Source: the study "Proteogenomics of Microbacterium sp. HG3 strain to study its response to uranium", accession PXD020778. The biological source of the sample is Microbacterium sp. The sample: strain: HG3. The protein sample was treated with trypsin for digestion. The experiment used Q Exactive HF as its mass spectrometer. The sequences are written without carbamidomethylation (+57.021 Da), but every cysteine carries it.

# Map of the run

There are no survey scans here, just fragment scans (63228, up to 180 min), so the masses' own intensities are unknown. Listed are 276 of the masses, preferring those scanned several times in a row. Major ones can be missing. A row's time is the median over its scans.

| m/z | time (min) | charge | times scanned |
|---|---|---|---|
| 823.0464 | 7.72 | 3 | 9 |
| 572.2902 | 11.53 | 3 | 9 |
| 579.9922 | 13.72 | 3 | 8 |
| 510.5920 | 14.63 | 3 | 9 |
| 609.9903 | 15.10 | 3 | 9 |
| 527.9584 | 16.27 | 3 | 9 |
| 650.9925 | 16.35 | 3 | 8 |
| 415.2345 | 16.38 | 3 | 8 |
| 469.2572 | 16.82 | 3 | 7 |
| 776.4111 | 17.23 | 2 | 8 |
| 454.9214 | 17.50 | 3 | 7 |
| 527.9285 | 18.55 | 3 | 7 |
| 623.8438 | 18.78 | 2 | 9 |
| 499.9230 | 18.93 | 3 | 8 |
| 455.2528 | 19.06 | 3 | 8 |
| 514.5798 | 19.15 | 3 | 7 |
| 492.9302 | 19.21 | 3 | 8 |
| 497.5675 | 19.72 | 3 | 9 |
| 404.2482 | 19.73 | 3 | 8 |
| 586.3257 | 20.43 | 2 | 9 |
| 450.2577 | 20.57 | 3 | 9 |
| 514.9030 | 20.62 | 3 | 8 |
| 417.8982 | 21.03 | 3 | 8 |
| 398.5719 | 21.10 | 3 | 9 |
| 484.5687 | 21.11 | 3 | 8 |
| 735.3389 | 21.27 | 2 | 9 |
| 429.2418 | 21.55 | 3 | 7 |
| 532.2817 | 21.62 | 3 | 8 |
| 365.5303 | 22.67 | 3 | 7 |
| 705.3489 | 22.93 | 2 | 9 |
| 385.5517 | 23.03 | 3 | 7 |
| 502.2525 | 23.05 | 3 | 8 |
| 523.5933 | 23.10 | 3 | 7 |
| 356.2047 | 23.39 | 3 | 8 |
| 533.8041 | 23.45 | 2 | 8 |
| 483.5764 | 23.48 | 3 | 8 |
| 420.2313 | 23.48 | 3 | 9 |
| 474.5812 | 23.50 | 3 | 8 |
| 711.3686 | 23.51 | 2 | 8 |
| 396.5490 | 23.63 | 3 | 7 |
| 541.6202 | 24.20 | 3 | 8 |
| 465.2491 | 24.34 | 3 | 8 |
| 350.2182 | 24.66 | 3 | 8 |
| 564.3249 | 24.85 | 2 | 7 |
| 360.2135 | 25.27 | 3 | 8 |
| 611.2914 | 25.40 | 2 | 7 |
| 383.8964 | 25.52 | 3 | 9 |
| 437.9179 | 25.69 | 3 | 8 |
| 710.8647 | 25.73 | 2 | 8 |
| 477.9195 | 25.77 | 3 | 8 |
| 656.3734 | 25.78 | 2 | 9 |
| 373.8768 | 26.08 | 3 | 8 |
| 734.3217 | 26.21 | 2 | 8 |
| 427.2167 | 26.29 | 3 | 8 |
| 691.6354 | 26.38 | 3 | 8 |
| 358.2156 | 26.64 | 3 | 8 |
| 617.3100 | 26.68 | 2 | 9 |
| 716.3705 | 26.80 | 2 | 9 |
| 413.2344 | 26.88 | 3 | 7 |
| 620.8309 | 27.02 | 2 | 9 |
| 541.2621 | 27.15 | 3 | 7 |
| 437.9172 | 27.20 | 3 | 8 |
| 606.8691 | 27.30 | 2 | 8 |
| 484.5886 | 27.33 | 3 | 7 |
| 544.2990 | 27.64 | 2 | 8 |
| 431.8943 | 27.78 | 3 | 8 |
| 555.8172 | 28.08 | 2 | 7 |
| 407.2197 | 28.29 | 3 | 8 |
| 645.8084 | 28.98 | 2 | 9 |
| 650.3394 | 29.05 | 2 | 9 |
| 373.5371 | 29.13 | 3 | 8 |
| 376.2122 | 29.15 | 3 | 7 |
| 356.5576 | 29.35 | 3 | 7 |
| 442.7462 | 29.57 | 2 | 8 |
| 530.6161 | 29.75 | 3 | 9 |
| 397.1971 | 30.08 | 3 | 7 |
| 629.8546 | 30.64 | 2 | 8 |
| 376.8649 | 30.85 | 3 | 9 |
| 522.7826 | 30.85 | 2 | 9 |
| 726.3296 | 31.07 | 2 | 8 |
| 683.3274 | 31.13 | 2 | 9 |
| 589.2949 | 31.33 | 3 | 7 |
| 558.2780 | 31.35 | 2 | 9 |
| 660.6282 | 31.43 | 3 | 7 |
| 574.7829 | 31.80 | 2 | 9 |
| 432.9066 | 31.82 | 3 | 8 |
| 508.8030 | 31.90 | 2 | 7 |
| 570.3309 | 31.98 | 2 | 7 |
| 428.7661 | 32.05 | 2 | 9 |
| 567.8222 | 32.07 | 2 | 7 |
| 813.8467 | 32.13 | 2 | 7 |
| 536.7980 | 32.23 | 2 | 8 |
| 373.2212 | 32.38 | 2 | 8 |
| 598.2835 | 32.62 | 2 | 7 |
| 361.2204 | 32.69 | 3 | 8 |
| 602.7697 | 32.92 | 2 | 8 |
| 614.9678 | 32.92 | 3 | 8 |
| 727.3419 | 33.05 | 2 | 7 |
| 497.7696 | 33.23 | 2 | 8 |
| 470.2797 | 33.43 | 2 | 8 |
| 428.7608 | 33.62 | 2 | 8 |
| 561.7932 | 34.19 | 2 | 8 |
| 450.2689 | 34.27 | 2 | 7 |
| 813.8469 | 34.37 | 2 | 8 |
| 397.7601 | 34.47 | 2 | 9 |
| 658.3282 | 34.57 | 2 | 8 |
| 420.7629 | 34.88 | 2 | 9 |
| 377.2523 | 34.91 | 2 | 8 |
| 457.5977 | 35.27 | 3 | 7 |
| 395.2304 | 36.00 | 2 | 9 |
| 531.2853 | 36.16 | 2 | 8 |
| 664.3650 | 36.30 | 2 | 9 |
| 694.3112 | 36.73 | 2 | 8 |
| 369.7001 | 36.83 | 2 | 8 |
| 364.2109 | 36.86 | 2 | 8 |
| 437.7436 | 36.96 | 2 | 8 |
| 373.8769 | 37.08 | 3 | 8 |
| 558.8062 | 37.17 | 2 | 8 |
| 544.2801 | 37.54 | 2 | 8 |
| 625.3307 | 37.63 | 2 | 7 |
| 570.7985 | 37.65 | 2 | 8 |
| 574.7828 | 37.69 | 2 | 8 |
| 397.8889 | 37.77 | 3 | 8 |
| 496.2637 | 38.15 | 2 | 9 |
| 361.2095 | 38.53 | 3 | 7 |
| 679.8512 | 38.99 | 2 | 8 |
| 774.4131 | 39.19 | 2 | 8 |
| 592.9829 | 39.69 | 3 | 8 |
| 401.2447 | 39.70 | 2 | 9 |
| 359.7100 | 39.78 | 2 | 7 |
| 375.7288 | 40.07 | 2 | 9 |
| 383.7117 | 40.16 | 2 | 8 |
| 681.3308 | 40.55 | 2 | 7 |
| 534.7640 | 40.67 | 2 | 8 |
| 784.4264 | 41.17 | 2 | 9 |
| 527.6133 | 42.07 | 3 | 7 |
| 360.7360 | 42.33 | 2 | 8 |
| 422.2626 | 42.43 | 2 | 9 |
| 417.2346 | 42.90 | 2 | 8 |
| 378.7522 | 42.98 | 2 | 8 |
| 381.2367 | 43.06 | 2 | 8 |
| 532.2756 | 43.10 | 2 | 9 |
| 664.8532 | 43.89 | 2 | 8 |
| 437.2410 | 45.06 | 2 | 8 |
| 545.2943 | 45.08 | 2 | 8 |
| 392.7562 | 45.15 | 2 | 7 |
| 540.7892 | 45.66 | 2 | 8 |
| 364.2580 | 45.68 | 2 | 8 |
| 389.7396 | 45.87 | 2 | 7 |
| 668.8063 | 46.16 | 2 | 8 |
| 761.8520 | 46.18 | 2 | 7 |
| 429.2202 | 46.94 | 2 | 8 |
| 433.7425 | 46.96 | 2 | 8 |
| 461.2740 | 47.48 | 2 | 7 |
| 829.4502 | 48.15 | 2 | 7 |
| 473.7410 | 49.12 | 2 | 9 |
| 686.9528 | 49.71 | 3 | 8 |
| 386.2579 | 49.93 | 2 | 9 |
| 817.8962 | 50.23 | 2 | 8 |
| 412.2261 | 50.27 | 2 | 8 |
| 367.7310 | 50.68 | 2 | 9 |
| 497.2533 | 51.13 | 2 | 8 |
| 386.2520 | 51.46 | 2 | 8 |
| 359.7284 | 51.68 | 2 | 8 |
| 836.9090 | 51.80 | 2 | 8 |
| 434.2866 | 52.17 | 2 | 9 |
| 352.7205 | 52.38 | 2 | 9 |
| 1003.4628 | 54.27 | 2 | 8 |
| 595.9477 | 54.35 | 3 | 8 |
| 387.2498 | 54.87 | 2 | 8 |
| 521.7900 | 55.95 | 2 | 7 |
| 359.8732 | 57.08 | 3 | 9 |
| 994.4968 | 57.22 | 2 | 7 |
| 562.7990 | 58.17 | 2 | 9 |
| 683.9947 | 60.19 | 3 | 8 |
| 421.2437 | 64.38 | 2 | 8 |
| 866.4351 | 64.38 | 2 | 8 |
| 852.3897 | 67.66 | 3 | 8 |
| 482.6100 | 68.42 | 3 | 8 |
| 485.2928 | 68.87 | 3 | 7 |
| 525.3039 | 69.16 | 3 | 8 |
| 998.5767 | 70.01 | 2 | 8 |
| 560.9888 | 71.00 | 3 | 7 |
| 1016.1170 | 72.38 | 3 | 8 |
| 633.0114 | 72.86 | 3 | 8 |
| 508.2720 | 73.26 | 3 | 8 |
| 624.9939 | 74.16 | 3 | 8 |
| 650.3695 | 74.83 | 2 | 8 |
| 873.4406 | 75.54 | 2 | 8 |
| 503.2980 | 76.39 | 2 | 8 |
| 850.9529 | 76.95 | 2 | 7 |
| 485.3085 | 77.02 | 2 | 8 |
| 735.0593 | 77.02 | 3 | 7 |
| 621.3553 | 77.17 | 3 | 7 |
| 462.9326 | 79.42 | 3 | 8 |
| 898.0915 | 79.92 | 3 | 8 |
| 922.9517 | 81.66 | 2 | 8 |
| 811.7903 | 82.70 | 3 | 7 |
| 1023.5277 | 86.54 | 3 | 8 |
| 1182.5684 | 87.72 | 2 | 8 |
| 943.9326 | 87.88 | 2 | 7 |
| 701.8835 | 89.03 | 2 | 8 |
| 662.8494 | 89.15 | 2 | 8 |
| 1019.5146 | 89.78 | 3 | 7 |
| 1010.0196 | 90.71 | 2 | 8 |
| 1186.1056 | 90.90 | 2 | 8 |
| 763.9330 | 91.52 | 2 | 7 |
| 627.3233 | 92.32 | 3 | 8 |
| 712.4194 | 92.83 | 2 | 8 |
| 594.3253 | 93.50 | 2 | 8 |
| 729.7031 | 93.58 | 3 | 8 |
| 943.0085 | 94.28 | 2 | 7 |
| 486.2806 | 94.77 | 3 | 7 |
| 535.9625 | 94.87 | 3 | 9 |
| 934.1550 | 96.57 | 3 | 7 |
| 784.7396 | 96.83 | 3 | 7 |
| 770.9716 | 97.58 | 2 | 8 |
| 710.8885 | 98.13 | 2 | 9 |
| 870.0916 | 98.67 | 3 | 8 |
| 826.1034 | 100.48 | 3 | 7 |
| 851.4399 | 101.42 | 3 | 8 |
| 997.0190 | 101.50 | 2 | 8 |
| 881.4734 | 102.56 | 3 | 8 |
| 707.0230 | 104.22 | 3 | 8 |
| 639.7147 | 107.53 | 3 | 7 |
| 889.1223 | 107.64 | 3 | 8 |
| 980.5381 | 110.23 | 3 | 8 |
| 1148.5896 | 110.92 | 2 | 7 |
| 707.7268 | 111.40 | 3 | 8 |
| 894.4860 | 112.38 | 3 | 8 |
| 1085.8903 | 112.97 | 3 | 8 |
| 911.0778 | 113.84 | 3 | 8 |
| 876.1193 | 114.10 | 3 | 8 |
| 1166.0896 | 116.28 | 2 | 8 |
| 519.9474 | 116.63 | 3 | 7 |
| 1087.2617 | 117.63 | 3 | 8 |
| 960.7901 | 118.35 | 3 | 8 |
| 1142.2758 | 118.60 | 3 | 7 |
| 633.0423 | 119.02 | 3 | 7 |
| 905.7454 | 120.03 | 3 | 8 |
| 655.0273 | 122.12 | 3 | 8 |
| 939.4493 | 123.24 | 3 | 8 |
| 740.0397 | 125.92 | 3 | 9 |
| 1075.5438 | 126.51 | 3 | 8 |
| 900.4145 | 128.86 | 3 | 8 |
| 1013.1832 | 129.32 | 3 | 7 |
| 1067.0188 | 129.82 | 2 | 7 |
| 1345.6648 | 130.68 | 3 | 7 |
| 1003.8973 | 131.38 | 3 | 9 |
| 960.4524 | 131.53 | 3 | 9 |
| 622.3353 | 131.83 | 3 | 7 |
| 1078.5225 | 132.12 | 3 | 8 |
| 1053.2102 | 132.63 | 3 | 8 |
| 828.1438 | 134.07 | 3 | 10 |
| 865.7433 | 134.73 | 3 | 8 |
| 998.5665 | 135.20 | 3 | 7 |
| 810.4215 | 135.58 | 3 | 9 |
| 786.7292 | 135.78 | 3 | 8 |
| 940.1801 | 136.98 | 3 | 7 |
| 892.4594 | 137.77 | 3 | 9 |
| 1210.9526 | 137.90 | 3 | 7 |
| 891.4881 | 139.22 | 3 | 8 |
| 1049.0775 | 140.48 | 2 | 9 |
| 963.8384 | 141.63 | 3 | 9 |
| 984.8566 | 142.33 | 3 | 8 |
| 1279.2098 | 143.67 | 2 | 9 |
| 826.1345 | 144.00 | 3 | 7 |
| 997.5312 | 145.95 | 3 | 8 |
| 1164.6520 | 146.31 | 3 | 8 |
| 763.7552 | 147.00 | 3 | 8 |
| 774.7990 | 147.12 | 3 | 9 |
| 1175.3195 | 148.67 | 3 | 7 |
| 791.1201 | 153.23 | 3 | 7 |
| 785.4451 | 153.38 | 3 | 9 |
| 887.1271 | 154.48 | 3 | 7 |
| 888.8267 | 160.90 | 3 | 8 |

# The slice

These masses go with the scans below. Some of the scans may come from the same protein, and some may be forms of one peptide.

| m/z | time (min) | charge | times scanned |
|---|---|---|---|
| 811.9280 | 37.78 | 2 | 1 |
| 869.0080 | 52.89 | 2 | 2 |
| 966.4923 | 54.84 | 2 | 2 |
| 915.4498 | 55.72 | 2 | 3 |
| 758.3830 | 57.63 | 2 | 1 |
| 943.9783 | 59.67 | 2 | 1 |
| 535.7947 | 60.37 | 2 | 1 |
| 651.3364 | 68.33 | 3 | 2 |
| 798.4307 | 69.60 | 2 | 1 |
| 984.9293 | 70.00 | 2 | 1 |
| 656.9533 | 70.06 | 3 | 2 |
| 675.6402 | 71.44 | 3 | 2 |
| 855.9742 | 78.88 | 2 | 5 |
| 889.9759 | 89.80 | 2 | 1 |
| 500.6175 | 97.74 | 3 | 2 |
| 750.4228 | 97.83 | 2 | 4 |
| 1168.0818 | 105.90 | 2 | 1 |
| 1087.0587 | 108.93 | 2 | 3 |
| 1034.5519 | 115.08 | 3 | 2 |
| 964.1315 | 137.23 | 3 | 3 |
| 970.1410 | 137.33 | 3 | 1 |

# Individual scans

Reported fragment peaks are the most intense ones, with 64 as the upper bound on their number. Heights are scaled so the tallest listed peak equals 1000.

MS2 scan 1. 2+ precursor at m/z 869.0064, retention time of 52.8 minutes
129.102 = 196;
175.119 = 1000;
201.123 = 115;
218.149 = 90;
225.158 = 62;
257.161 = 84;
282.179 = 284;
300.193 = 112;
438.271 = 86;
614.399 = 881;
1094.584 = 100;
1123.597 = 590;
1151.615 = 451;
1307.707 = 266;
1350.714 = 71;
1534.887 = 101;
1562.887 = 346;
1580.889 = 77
Peak annotations: 175.119: y1 +R; 614.399: y5; 201.123: b2 +IS; 300.193: b3 +V; 1562.887: b15; 257.161: y2-NH3; 1094.584: y9-NH3; 1151.615: y10-NH3; 1307.707: y12-NH3; 282.179: b3-H2O; 1534.887: a15
Best hit: ISVIGVGPERDQVIVR (good, 90%)

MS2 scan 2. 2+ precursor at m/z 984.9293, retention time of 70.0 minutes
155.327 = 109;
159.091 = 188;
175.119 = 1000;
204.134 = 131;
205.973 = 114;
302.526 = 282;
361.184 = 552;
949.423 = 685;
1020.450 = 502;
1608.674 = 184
Peak annotations: 175.119: y1 +R; 361.184: y3 +AD; 949.423: y7; 1020.450: b9; 1608.674: b13; 159.091: immonium W
Best hit: YDGDGRLQDWWTDADR (tentative, 60%)

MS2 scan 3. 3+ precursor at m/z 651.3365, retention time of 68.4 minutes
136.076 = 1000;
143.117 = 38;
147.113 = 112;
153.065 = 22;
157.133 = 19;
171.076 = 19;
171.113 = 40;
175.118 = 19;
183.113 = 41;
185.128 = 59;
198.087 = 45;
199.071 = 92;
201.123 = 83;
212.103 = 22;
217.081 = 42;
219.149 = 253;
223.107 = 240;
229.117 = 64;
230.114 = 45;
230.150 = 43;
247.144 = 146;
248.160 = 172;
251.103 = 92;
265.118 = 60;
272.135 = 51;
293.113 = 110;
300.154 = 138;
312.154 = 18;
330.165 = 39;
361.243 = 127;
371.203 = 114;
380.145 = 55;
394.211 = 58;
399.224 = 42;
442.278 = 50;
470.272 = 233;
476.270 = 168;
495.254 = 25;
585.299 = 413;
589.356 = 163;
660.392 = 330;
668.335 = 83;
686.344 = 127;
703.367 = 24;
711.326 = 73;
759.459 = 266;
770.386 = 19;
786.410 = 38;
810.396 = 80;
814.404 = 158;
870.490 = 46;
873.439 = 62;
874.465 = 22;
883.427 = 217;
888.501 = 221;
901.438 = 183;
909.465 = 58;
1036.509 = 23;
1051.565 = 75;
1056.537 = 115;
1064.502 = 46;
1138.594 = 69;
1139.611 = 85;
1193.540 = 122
Peak annotations: 147.113: y1 +K; 248.160: y2 +T; 361.243: y3 +L; 476.270: y4 +D; 589.356: y5 +L; 660.392: y6 +A; 759.459: y7 +V; 888.501: y8 +E; 1051.565: y9 +Y; 1138.594: y10 +S; 272.135: b2 +RD; 371.203: b3 +V; 470.272: b4 +V; 585.299: b5 +D; 686.344: b6 +T; 814.404: b7 +Q; 901.438: b8 +S; 1064.502: b9 +Y; 1193.540: b10 +E; 230.150: y2-H2O; 870.490: y8-H2O; 668.335: b6-H2O; 883.427: b8-H2O; 442.278: a4; 786.410: a7; 873.439: a8; 1036.509: a9; 143.117: VA-CO internal; 157.133: AL-CO internal; 171.113: VA internal; 185.128: AL internal; 199.071: DT-H2O internal; 201.123: EV-CO internal; 212.103: TQ-H2O internal; 217.081: DT internal; 223.107: SY-CO internal; 229.117: EV internal; 230.114: TQ internal; 251.103: SY internal; 265.118: YE-CO internal; 293.113: YE internal; 300.154: EVA internal; 312.154: DLT-H2O internal; 330.165: DLT internal; 380.145: SYE internal; 399.224: VALD internal; 136.076: immonium Y
Best hit: RDVVDTQSYEVALDLTK (firm, 99%)
Looks chimeric with: FVFVVTDGGYAK, charge 2, m/z 651.84; its peaks: 247.144: b2; 394.211: b3; 495.254: y5; 711.326: y7; 810.396: y8; 909.465: y9; 1056.537: y10

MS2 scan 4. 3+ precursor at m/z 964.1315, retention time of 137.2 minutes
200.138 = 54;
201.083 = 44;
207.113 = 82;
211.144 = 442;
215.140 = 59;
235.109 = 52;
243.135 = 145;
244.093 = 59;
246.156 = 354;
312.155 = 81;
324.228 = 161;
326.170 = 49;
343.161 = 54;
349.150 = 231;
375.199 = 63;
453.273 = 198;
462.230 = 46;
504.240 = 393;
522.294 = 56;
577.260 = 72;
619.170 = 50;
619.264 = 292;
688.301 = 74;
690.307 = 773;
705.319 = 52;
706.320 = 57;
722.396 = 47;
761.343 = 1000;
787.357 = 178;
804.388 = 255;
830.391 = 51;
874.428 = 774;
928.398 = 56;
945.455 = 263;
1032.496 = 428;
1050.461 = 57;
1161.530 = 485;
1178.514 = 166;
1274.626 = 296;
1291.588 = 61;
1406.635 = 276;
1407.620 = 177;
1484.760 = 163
Peak annotations: 246.156: y2 +AR; 375.199: y3 +E; 504.240: y4 +E; 619.264: y5 +D; 690.307: y6 +A; 761.343: y7 +A; 874.428: y8 +I; 945.455: y9 +A; 1032.496: y10 +S; 1161.530: y11 +E; 1274.626: y12 +I; 1484.760: y14 +PI; 235.109: b2 +AY; 349.150: b3 +N; 462.230: b4 +L; 577.260: b5 +D; 705.319: b6 +Q; 804.388: b7 +V; 1050.461: b9 +MD; 1178.514: b11 +GA; 1291.588: b12 +L; 1406.635: b13 +D; 688.301: b6-NH3; 787.357: b7-NH3; 207.113: a2; 211.144: PI internal; 215.140: IE-CO internal; 243.135: IE internal; 244.093: DQ internal; 324.228: PII internal; 326.170: LDP internal; 343.161: NLD internal; 453.273: PIIE internal
Best hit: AYNLDQVMDGALDPIIESAIAADEEAR (firm, 99%)

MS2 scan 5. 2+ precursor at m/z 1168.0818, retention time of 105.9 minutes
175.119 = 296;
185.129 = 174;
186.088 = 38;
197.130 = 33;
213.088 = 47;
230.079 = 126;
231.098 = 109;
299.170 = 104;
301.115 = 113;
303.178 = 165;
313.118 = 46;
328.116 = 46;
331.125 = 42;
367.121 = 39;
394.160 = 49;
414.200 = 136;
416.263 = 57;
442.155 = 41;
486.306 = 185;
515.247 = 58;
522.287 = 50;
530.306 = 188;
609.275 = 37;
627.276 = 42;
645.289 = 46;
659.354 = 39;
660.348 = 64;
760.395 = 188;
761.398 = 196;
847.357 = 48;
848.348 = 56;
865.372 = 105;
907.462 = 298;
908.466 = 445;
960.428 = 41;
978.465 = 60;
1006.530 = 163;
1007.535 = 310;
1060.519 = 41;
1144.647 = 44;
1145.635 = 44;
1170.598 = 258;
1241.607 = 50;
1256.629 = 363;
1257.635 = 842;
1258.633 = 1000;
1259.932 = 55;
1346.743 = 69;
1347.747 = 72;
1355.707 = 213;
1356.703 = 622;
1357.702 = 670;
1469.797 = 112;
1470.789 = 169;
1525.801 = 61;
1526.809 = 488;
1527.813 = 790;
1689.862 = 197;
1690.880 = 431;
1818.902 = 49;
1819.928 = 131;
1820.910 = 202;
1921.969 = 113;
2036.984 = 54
Peak annotations: no assignments
Best hit: unassigned
Several fragments fit a peptide of similar m/z: LANDTEYGLVSYVFTENLQR, charge 2, m/z 1166.58; its peaks: 175.119: y1; 185.129: b2; 299.170: b3; 303.178: y2; 414.200: b4; 416.263: y3; 515.247: b5; 530.306: y4; 760.395: y6; 907.462: y7; 1006.530: y8; 1256.629: y10; 1525.801: y13

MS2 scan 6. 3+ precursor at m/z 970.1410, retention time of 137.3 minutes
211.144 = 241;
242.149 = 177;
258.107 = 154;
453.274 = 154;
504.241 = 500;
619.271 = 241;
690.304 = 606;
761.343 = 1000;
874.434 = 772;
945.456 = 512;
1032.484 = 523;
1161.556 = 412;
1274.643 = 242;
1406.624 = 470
Peak annotations: 504.241: y4; 619.271: y5 +D; 690.304: y6 +A; 761.343: y7 +A; 874.434: y8 +I; 945.456: y9 +A; 1032.484: y10 +S; 1161.556: y11 +E; 1274.643: y12 +I; 211.144: PI internal; 242.149: GAL internal; 258.107: AAD internal; 453.274: PIIE internal
Best hit: AYNLDQVM(ox)DGALDPIIESAIAADEEAR via the M+2 peak (good, 85%)

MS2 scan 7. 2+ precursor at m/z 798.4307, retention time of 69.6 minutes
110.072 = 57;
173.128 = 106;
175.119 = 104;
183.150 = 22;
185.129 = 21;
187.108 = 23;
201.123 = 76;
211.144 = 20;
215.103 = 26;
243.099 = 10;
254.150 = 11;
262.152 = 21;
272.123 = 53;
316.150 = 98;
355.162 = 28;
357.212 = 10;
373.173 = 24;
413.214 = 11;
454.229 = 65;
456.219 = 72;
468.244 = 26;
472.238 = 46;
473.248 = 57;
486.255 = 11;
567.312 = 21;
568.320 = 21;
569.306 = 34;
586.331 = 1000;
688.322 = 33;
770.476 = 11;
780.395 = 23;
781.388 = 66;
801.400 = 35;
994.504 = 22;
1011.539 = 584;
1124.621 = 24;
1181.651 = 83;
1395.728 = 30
Peak annotations: 175.119: y1 +R; 688.322: y6; 801.400: y7 +L; 1011.539: y9 +PI; 1124.621: y10 +I; 1181.651: y11 +G; 1395.728: y13 +DV; 201.123: b2 +TV; 316.150: b3 +D; 472.238: b5 +VG; 994.504: y9-NH3; 454.229: b5-H2O; 567.312: b6-H2O; 173.128: a2; 183.150: IP-CO internal; 187.108: VD-CO internal; 211.144: IP internal; 215.103: VD internal; 272.123: DVG internal; 110.072: immonium H
Best hit: TVDVGIPILSMHSAR (firm, 99%)

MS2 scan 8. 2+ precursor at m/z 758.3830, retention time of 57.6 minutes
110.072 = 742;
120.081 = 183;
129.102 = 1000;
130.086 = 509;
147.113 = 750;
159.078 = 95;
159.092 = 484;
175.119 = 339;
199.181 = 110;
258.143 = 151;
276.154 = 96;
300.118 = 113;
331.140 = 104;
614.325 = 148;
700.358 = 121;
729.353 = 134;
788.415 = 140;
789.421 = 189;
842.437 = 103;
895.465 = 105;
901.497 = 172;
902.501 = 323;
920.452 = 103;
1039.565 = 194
Peak annotations: 147.113: y1 +K; 276.154: y2 +E; 788.415: y7; 901.497: y8 +L; 331.140: b3 +WGS; 129.102: y1-H2O; 130.086: y1-NH3; 258.143: y2-H2O; 110.072: immonium H; 120.081: immonium F; 159.092: immonium W
Best hit: WGSFHLLAEQAEK (good, 90%)

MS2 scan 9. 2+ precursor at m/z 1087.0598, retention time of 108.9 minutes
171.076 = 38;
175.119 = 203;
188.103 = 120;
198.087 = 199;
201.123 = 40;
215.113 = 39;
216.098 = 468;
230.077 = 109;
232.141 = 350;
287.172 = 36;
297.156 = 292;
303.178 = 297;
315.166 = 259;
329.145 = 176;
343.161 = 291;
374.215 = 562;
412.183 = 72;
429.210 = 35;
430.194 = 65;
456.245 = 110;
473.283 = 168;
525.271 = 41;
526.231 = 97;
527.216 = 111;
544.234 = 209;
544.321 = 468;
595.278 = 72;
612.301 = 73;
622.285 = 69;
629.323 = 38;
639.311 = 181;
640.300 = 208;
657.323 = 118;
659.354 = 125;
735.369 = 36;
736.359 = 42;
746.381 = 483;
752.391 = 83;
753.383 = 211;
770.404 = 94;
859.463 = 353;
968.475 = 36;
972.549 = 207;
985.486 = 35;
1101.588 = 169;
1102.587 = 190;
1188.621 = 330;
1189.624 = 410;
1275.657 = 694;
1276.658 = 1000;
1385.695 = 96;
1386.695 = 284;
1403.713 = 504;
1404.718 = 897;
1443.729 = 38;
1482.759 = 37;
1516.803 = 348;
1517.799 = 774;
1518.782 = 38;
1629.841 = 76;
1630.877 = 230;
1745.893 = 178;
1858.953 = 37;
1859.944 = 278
Peak annotations: 175.119: y1 +R; 232.141: y2 +G; 303.178: y3 +A; 374.215: y4 +A; 473.283: y5 +V; 544.321: y6 +A; 659.354: y7 +D; 746.381: y8 +S; 859.463: y9 +I; 972.549: y10 +I; 1101.588: y11 +E; 1188.621: y12 +S; 1275.657: y13 +S; 1403.713: y14 +Q; 1516.803: y15 +L; 1858.953: y18 +NDL; 216.098: b2 +NT; 315.166: b3 +V; 429.210: b4 +N; 544.234: b5 +D; 657.323: b6 +L; 770.404: b7 +L; 215.113: y2-NH3; 629.323: y13-H2O++; 1385.695: y14-H2O; 1386.695: y14-NH3; 198.087: b2-H2O; 297.156: b3-H2O; 412.183: b4-NH3; 526.231: b5-H2O; 639.311: b6-H2O; 640.300: b6-NH3; 752.391: b7-H2O; 753.383: b7-NH3; 968.475: b9-NH3; 188.103: a2; 287.172: a3; 201.123: TV internal; 230.077: ND internal; 329.145: VND internal; 343.161: NDL internal; 430.194: TVND internal; 456.245: NDLL internal; 1102.587: y11 isotope; 1189.624: y12 isotope; 1276.658: y13 isotope
Best hit: NTVNDLLQSSEIISDAVAAGR (firm, 99%)

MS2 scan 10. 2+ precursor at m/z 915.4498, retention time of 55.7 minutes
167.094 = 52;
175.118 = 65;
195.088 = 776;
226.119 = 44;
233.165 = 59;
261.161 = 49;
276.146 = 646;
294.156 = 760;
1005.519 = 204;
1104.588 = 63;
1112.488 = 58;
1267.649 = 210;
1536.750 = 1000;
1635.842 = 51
Peak annotations: 175.118: y1 +R; 1005.519: y10; 1104.588: y11 +V; 1267.649: y12 +Y; 1536.750: y15 +PGD; 1635.842: y16 +V; 195.088: b2 +HG; 294.156: b3 +V; 276.146: b3-H2O; 167.094: a2
Best hit: HGVPGDYVAGANIAGFER (good, 90%)

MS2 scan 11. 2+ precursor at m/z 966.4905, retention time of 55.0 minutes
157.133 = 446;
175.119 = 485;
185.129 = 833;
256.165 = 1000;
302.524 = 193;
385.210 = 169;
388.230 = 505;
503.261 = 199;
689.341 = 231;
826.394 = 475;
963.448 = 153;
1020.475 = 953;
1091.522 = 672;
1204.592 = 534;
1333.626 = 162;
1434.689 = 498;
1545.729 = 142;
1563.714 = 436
Peak annotations: 175.119: y1 +R; 388.230: y3 +NV; 503.261: y4 +D; 689.341: y5 +W; 826.394: y6 +H; 963.448: y7 +H; 1020.475: y8 +G; 1091.522: y9 +A; 1204.592: y10 +L; 1333.626: y11 +E; 1434.689: y12 +T; 1563.714: y13 +E; 185.129: b2 +AI; 256.165: b3 +A; 1545.729: y13-H2O; 157.133: a2
Best hit: AIALETELAGHHWDNVR (firm, 99%)

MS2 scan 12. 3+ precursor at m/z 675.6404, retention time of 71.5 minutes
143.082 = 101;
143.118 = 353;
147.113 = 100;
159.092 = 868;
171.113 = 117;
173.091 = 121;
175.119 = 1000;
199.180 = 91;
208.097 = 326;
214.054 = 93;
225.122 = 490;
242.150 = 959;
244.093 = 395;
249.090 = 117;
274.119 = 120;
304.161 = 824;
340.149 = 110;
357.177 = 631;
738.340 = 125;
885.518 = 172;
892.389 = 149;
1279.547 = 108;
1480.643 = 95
Peak annotations: 175.119: y1 +R; 304.161: y2 +E; 738.340: y6; 892.389: y14++; 242.150: b2 +LQ; 357.177: b3 +D; 1279.547: y11-NH3; 225.122: b2-NH3; 340.149: b3-NH3; 244.093: QD internal; 159.092: immonium W
Best hit: LQDWWTDADRSAFEER (good, 90%)

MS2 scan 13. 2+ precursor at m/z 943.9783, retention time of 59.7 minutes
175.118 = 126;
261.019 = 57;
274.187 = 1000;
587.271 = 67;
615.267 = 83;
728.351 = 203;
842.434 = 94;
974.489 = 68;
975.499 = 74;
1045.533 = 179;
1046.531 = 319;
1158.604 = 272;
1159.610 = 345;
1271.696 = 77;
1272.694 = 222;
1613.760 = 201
Peak annotations: 175.118: y1 +R; 274.187: y2 +V; 974.489: y8; 1045.533: y9 +A; 1158.604: y10 +L; 1271.696: y11 +L; 615.267: b5; 728.351: b6 +L; 587.271: a5; 975.499: y8 isotope; 1046.531: y9 isotope; 1159.610: y10 isotope; 1272.694: y11 isotope
Best hit: WGSFHLLAEQAEKDVR via the M+1 peak (good, 90%)

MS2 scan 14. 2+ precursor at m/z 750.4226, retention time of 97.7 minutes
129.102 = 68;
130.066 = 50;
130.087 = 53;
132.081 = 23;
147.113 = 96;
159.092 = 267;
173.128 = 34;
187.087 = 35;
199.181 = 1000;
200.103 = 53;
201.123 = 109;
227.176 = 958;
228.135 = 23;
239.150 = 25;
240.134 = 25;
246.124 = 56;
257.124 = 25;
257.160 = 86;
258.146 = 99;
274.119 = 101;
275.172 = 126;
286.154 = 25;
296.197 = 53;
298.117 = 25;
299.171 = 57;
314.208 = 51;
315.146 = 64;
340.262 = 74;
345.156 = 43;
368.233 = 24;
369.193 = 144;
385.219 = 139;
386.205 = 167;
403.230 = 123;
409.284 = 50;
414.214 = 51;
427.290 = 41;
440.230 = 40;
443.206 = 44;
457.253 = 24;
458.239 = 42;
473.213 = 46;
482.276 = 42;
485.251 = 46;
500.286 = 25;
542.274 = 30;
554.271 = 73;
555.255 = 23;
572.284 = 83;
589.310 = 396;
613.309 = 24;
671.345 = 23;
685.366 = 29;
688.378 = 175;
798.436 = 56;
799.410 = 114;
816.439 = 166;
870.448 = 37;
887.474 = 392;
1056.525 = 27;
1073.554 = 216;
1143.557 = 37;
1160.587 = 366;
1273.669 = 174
Peak annotations: 147.113: y1 +K; 275.172: y2 +Q; 403.230: y3 +Q; 589.310: y4 +W; 688.378: y5 +V; 816.439: y6 +Q; 887.474: y7 +A; 1073.554: y8 +W; 1160.587: y9 +S; 1273.669: y10 +L; 227.176: b2 +LL; 340.262: b3 +L; 427.290: b4 +S; 129.102: y1-H2O; 130.087: y1-NH3; 257.160: y2-H2O; 258.146: y2-NH3; 385.219: y3-H2O; 386.205: y3-NH3; 572.284: y4-NH3; 799.410: y6-NH3; 870.448: y7-NH3; 1056.525: y8-NH3; 1143.557: y9-NH3; 685.366: y11-NH3++; 409.284: b4-H2O; 199.181: a2; 173.128: LS-CO internal; 200.103: AQ internal; 201.123: LS internal; 228.135: QV internal; 246.124: SW-CO internal; 257.124: QQ internal; 274.119: SW internal; 286.154: VW internal; 296.197: LLS-H2O internal; 299.171: AQV internal; 314.208: LLS internal; 315.146: WQ internal; 345.156: SWA internal; 414.214: QVW internal; 443.206: WQQ internal; 458.239: LSWA internal; 473.213: SWAQ internal; 485.251: WAQV internal; 500.286: LLSW internal; 542.274: QVWQ internal; 159.092: immonium W
Best hit: LLLSWAQVWQQK (firm, 99%)

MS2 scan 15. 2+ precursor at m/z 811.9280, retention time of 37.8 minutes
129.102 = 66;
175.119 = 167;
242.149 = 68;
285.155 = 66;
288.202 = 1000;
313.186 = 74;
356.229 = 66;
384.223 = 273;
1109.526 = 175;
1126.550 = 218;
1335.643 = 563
Peak annotations: 175.119: y1 +R; 288.202: y2 +L; 1126.550: y9; 242.149: b3 +AAV; 313.186: b4 +A; 384.223: b5 +A; 1335.643: b13; 1109.526: y9-NH3; 356.229: a5
Best hit: AAVAAIPDEERPDLR (good, 90%)

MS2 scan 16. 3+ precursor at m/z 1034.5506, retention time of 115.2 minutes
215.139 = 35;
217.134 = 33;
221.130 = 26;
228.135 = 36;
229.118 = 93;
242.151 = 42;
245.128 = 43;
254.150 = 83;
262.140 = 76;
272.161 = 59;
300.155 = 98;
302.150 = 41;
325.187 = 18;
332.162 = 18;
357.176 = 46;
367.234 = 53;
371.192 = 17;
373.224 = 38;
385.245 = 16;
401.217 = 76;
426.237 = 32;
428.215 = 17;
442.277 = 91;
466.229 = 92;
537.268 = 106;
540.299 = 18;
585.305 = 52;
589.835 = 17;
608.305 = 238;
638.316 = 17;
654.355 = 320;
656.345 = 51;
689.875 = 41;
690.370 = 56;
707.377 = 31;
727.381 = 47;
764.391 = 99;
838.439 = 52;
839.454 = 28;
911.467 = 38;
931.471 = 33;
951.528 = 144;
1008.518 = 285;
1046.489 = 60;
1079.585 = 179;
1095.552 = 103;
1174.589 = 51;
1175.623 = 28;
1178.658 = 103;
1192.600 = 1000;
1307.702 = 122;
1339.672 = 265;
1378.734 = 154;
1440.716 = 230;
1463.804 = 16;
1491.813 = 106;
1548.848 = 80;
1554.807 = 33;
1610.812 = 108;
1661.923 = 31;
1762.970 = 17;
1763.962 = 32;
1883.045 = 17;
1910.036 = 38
Peak annotations: 262.140: y2 +DK; 466.229: y4 +GF; 537.268: y5 +A; 608.305: y6 +A; 707.377: y7 +V; 764.391: y8 +G; 911.467: y9 +F; 1008.518: y10 +P; 1095.552: y11 +S; 1192.600: y12 +P; 1339.672: y13 +F; 1440.716: y14 +T; 1610.812: y16 +GL; 442.277: b4; 654.355: b6 +PD; 838.439: b8 +PS; 951.528: b9 +L; 1079.585: b10 +Q; 540.299: b10++; 1178.658: b11 +V; 589.835: b11++; 1307.702: b12 +E; 1378.734: b13 +A; 689.875: b13++; 1491.813: b14 +L; 1548.848: b15 +G; 1661.923: b16 +L; 1762.970: b17 +T; 1910.036: b18 +F; 1174.589: y12-H2O; 215.139: LT internal; 217.134: FP-CO internal; 228.135: QV internal; 229.118: VE internal; 242.151: LQ internal; 245.128: FP internal; 254.150: GLT-H2O internal; 272.161: GLT internal; 300.155: VEA internal; 302.150: PFG internal; 332.162: FPS internal; 357.176: QVE internal; 371.192: EALG internal; 385.245: LGLT internal; 401.217: PFGV internal; 426.237: PSLQ internal; 428.215: QVEA internal; 585.305: PSPFGV internal; 638.316: PDPSLQ internal; 690.370: b13++ isotope; 1763.962: b17 isotope
Best hit: ALTRPDPSLQVEALGLTFPSPFGVAAGFDK (firm, 99%)

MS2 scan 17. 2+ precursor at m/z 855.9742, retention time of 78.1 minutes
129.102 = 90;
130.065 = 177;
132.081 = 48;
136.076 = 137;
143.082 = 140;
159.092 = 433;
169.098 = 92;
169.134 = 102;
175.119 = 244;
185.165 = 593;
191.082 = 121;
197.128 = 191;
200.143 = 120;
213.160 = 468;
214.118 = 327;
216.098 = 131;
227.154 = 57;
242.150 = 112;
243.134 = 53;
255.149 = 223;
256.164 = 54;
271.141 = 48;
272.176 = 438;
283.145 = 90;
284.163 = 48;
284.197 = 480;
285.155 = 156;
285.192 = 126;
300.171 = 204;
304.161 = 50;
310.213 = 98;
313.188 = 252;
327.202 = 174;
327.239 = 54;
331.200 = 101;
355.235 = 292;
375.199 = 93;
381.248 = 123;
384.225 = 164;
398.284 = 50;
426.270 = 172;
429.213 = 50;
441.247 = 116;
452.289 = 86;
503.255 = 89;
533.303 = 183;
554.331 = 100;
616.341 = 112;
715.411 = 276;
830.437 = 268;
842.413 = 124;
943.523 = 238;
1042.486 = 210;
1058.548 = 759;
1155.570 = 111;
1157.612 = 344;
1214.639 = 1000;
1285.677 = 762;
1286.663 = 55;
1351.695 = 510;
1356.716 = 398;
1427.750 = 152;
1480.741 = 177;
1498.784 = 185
Peak annotations: 175.119: y1 +R; 304.161: y2 +E; 375.199: y3 +A; 503.255: y4 +Q; 616.341: y5 +L; 715.411: y6 +V; 830.437: y7 +D; 943.523: y8 +I; 1058.548: y9 +D; 1157.612: y10 +V; 1214.639: y11 +G; 1285.677: y12 +A; 1356.716: y13 +A; 1427.750: y14 +A; 1498.784: y15 +A; 213.160: b2 +VI; 284.197: b3 +A; 355.235: b4 +A; 426.270: b5 +A; 554.331: b7 +AG; 185.165: a2; 327.239: a4; 143.082: AA internal; 214.118: AAA internal; 242.150: LQ internal; 256.164: IAA internal; 271.141: AAAG internal; 285.155: AAAA internal; 313.188: LQA internal; 327.202: IAAA internal
Best hit: VIAAAAGVDIDVLQAER (firm, 99%)
Looks chimeric with: WLETAGVNTLEPVIAEGHDGTISR, charge 3, m/z 855.77; its peaks: 300.171: b2; 429.213: b3; 533.303: y5; 842.413: y8; 1042.486: y10; 1155.570: y11; 1351.695: y13; 1480.741: y14

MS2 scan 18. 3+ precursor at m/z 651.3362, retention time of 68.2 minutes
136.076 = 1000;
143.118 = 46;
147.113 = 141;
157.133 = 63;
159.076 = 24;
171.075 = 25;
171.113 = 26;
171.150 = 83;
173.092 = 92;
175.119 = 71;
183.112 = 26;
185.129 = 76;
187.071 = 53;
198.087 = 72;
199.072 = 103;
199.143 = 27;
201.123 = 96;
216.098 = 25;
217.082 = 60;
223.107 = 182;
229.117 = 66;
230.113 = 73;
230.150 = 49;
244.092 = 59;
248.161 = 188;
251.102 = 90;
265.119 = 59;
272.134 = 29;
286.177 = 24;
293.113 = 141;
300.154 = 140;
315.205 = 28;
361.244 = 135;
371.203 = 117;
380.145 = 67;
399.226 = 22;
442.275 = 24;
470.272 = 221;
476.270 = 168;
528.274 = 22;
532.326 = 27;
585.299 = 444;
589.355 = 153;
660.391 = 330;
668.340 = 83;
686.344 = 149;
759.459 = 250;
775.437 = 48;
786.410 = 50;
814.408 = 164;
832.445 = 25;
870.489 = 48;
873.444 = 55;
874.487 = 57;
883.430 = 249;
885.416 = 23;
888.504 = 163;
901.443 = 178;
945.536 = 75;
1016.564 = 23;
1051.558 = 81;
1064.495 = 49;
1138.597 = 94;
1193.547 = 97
The same precursor as scan 3 and at about the same time. Recurring here: that scan's y3, y4, y5, y6, y7, y8, y9 and y10.
Peak annotations: 147.113: y1 +K; 248.161: y2 +T; 361.244: y3 +L; 476.270: y4 +D; 589.355: y5 +L; 660.391: y6 +A; 759.459: y7 +V; 888.504: y8 +E; 1051.558: y9 +Y; 1138.597: y10 +S; 272.134: b2 +RD; 371.203: b3 +V; 470.272: b4 +V; 585.299: b5 +D; 686.344: b6 +T; 814.408: b7 +Q; 901.443: b8 +S; 1064.495: b9 +Y; 1193.547: b10 +E; 230.150: y2-H2O; 286.177: y5-H2O++; 870.489: y8-H2O; 668.340: b6-H2O; 883.430: b8-H2O; 442.275: a4; 786.410: a7; 873.444: a8; 143.118: VA-CO internal; 157.133: AL-CO internal; 171.113: VA internal; 171.150: VV-CO internal; 185.129: AL internal; 198.087: QS-H2O internal; 199.072: DT-H2O internal; 199.143: VV internal; 201.123: EV-CO internal; 216.098: QS internal; 217.082: DT internal; 223.107: SY-CO internal; 229.117: EV internal; 230.113: TQ internal; 251.102: SY internal; 265.119: YE-CO internal; 293.113: YE internal; 300.154: EVA internal; 380.145: SYE internal; 399.226: VALD internal; 136.076: immonium Y
Best hit: RDVVDTQSYEVALDLTK (firm, 99%)

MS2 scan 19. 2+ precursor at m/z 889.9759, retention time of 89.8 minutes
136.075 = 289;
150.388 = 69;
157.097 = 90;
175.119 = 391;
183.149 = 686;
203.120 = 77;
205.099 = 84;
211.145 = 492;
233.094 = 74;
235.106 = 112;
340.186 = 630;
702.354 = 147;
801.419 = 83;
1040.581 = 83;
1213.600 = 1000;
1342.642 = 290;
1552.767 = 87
Peak annotations: 175.119: y1 +R; 702.354: y6; 801.419: y7 +V; 1213.600: y10 +PEW; 1342.642: y11 +E; 1552.767: y13 +PI; 183.149: LP-CO internal; 211.145: LP internal; 340.186: PIE internal
Best hit: LLPIEPEWVNAVNER (good, 90%)

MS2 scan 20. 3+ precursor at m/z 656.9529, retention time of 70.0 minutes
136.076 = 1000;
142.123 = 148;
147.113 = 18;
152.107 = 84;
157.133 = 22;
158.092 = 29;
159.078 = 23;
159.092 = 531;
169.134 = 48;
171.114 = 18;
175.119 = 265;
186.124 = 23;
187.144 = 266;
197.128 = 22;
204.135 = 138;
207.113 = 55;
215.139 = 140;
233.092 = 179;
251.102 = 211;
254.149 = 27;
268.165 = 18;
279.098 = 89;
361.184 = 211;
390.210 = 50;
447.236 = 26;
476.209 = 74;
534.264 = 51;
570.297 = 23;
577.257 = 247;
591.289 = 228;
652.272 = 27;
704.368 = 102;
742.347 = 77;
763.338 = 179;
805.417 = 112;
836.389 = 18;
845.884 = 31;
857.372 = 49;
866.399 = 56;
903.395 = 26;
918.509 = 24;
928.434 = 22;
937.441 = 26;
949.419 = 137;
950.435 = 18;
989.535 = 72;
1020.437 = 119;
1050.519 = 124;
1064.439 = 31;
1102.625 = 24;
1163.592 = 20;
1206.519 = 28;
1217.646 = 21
Peak annotations: 175.119: y1 +R; 361.184: y3 +AD; 476.209: y4 +D; 577.257: y5 +T; 763.338: y6 +W; 949.419: y7 +W; 1064.439: y8 +D; 845.884: y14++; 903.395: y15++ +D; 279.098: b2 +YD; 1020.437: b9; 1206.519: b10 +W; 158.092: y1-NH3; 251.102: a2; 136.076: immonium Y; 159.092: immonium W
Best hit: YDGDGRLQDWWTDADR (firm, 99%)
Looks chimeric with: LTGVENHDIALTLGSGWGK, charge 3, m/z 656.68; its peaks: 147.113: y1; 204.135: y2; 215.139: b2; 447.236: y4; 534.264: y5; 591.289: y6; 704.368: y7; 805.417: y8; 866.399: b8; 918.509: y9; 989.535: y10; 1050.519: b10; 1102.625: y11; 1217.646: y12

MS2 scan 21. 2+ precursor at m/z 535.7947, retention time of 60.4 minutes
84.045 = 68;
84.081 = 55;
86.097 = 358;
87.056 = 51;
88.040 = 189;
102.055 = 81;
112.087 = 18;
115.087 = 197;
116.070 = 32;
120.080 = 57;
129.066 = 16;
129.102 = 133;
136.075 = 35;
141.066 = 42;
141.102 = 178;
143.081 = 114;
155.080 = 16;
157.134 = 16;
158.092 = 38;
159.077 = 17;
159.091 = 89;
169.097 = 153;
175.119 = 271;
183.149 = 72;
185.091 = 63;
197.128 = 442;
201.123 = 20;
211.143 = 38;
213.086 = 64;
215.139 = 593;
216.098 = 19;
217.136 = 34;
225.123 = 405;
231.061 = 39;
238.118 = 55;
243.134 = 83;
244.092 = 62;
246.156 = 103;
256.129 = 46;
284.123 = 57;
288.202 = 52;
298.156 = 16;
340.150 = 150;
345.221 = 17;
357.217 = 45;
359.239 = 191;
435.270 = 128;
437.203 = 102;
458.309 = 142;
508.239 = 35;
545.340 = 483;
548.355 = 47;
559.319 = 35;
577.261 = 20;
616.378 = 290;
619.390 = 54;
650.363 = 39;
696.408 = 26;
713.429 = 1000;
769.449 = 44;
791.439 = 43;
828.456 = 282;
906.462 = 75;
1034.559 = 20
Peak annotations: 175.119: y1 +R; 246.156: y2 +A; 359.239: y3 +L; 458.309: y4 +V; 545.340: y5 +S; 616.378: y6 +A; 713.429: y7 +P; 357.217: y7++; 828.456: y8 +D; 243.134: b2 +EL; 158.092: y1-NH3; 696.408: y7-NH3; 225.123: b2-H2O; 340.150: b3-H2O; 437.203: b4-H2O; 508.239: b5-H2O; 102.055: a1; 215.139: a2; 141.066: AS-H2O internal; 141.102: PA-CO internal; 159.077: AS internal; 169.097: PA internal; 185.091: DP-CO internal; 213.086: DP internal; 238.118: PAS-H2O internal; 256.129: PAS internal; 284.123: DPA internal; 84.045: immonium E-H2O; 86.097: immonium L/I; 88.040: immonium D; 112.087: immonium R-NH3
Best hit: ELDPASVLAR (firm, 99%)
Looks chimeric with: AANEWKDGDALFLR, charge 3, m/z 535.94; its peaks: 143.081: b2; 288.202: y2; 435.270: y3; 548.355: y4; 619.390: y5; 791.439: y7; 906.462: y8; 1034.559: y9

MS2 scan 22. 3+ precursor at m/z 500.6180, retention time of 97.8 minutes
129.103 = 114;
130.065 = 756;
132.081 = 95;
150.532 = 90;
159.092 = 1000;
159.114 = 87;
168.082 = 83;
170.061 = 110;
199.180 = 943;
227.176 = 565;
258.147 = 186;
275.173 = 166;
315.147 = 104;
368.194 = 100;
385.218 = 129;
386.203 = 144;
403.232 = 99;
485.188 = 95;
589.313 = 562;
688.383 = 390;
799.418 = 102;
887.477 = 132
The same neutral mass as scan 14, at another charge and at about the same time. Shared peaks include scan 14's b2, y2, y3, y4, y5 and y7.
Peak annotations: 275.173: y2 +QK; 403.232: y3 +Q; 589.313: y4 +W; 688.383: y5 +V; 887.477: y7 +AQ; 227.176: b2 +LL; 129.103: y1-H2O; 258.147: y2-NH3; 386.203: y3-NH3; 799.418: y6-NH3; 199.180: a2; 315.147: WQ internal; 159.092: immonium W
Best hit: LLLSWAQVWQQK (firm, 99%)

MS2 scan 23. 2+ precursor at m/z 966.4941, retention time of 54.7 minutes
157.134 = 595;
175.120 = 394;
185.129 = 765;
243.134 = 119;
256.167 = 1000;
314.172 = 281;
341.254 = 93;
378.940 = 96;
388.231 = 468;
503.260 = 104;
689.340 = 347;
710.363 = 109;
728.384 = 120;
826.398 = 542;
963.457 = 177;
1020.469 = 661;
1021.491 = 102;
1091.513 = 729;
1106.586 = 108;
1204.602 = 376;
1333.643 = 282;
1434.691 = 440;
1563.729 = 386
The same precursor as scan 11 and at about the same time. Shared peaks include that scan's y6, y7, y8, y9, y10, y11, y12 and y13.
Peak annotations: 175.120: y1 +R; 388.231: y3 +NV; 503.260: y4 +D; 689.340: y5 +W; 826.398: y6 +H; 963.457: y7 +H; 1020.469: y8 +G; 1091.513: y9 +A; 1204.602: y10 +L; 1333.643: y11 +E; 1434.691: y12 +T; 1563.729: y13 +E; 185.129: b2 +AI; 256.167: b3 +A; 728.384: b7; 1106.586: b11; 157.134: a2; 243.134: LE internal; 314.172: ALE internal
Best hit: AIALETELAGHHWDNVR (firm, 99%)

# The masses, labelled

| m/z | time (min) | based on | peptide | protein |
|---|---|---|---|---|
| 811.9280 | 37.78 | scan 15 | AAVAAIPDEERPDLR | - |
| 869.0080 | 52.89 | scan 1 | ISVIGVGPERDQVIVR | - |
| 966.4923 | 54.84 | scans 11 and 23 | AIALETELAGHHWDNVR | Peptidase M13 (A0ACD4B510) |
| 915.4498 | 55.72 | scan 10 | HGVPGDYVAGANIAGFER | - |
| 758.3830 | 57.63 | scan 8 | WGSFHLLAEQAEK | Peptidase M13 (A0ACD4B510) |
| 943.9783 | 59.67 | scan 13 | WGSFHLLAEQAEKDVR via the M+1 peak | Peptidase M13 (A0ACD4B510) |
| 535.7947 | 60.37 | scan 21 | ELDPASVLAR | - |
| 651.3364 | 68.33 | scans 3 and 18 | RDVVDTQSYEVALDLTK | - |
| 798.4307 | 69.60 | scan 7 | TVDVGIPILSMHSAR | M18 family aminopeptidase (A0ACD4B407) |
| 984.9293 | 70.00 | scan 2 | YDGDGRLQDWWTDADR (uncertain) | Peptidase M13 (A0ACD4B510), if the peptide is right |
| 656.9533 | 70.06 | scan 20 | YDGDGRLQDWWTDADR | Peptidase M13 (A0ACD4B510) |
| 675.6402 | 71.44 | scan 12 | LQDWWTDADRSAFEER | Peptidase M13 (A0ACD4B510) |
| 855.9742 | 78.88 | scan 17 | VIAAAAGVDIDVLQAER | - |
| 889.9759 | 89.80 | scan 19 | LLPIEPEWVNAVNER | - |
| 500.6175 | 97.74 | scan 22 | LLLSWAQVWQQK | Peptidase M13 (A0ACD4B510) |
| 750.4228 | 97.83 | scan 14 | LLLSWAQVWQQK | Peptidase M13 (A0ACD4B510) |
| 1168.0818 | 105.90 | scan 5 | unknown | - |
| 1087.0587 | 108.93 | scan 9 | NTVNDLLQSSEIISDAVAAGR | - |
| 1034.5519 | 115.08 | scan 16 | ALTRPDPSLQVEALGLTFPSPFGVAAGFDK | - |
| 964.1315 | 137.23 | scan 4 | AYNLDQVMDGALDPIIESAIAADEEAR | - |
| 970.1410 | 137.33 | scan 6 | AYNLDQVM(ox)DGALDPIIESAIAADEEAR via the M+2 peak | - |

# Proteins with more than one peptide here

- Scans 8, 11, 12, 13, 14, 20, 22 and 23: 6 peptides of Peptidase M13 (NMQ05_16415, A0ACD4B510, Microbacterium maritypicum). These scans cover residues 45-60, 197-213, 501-522 and 588-599 of its 654 residues. Scan 2 may belong here too.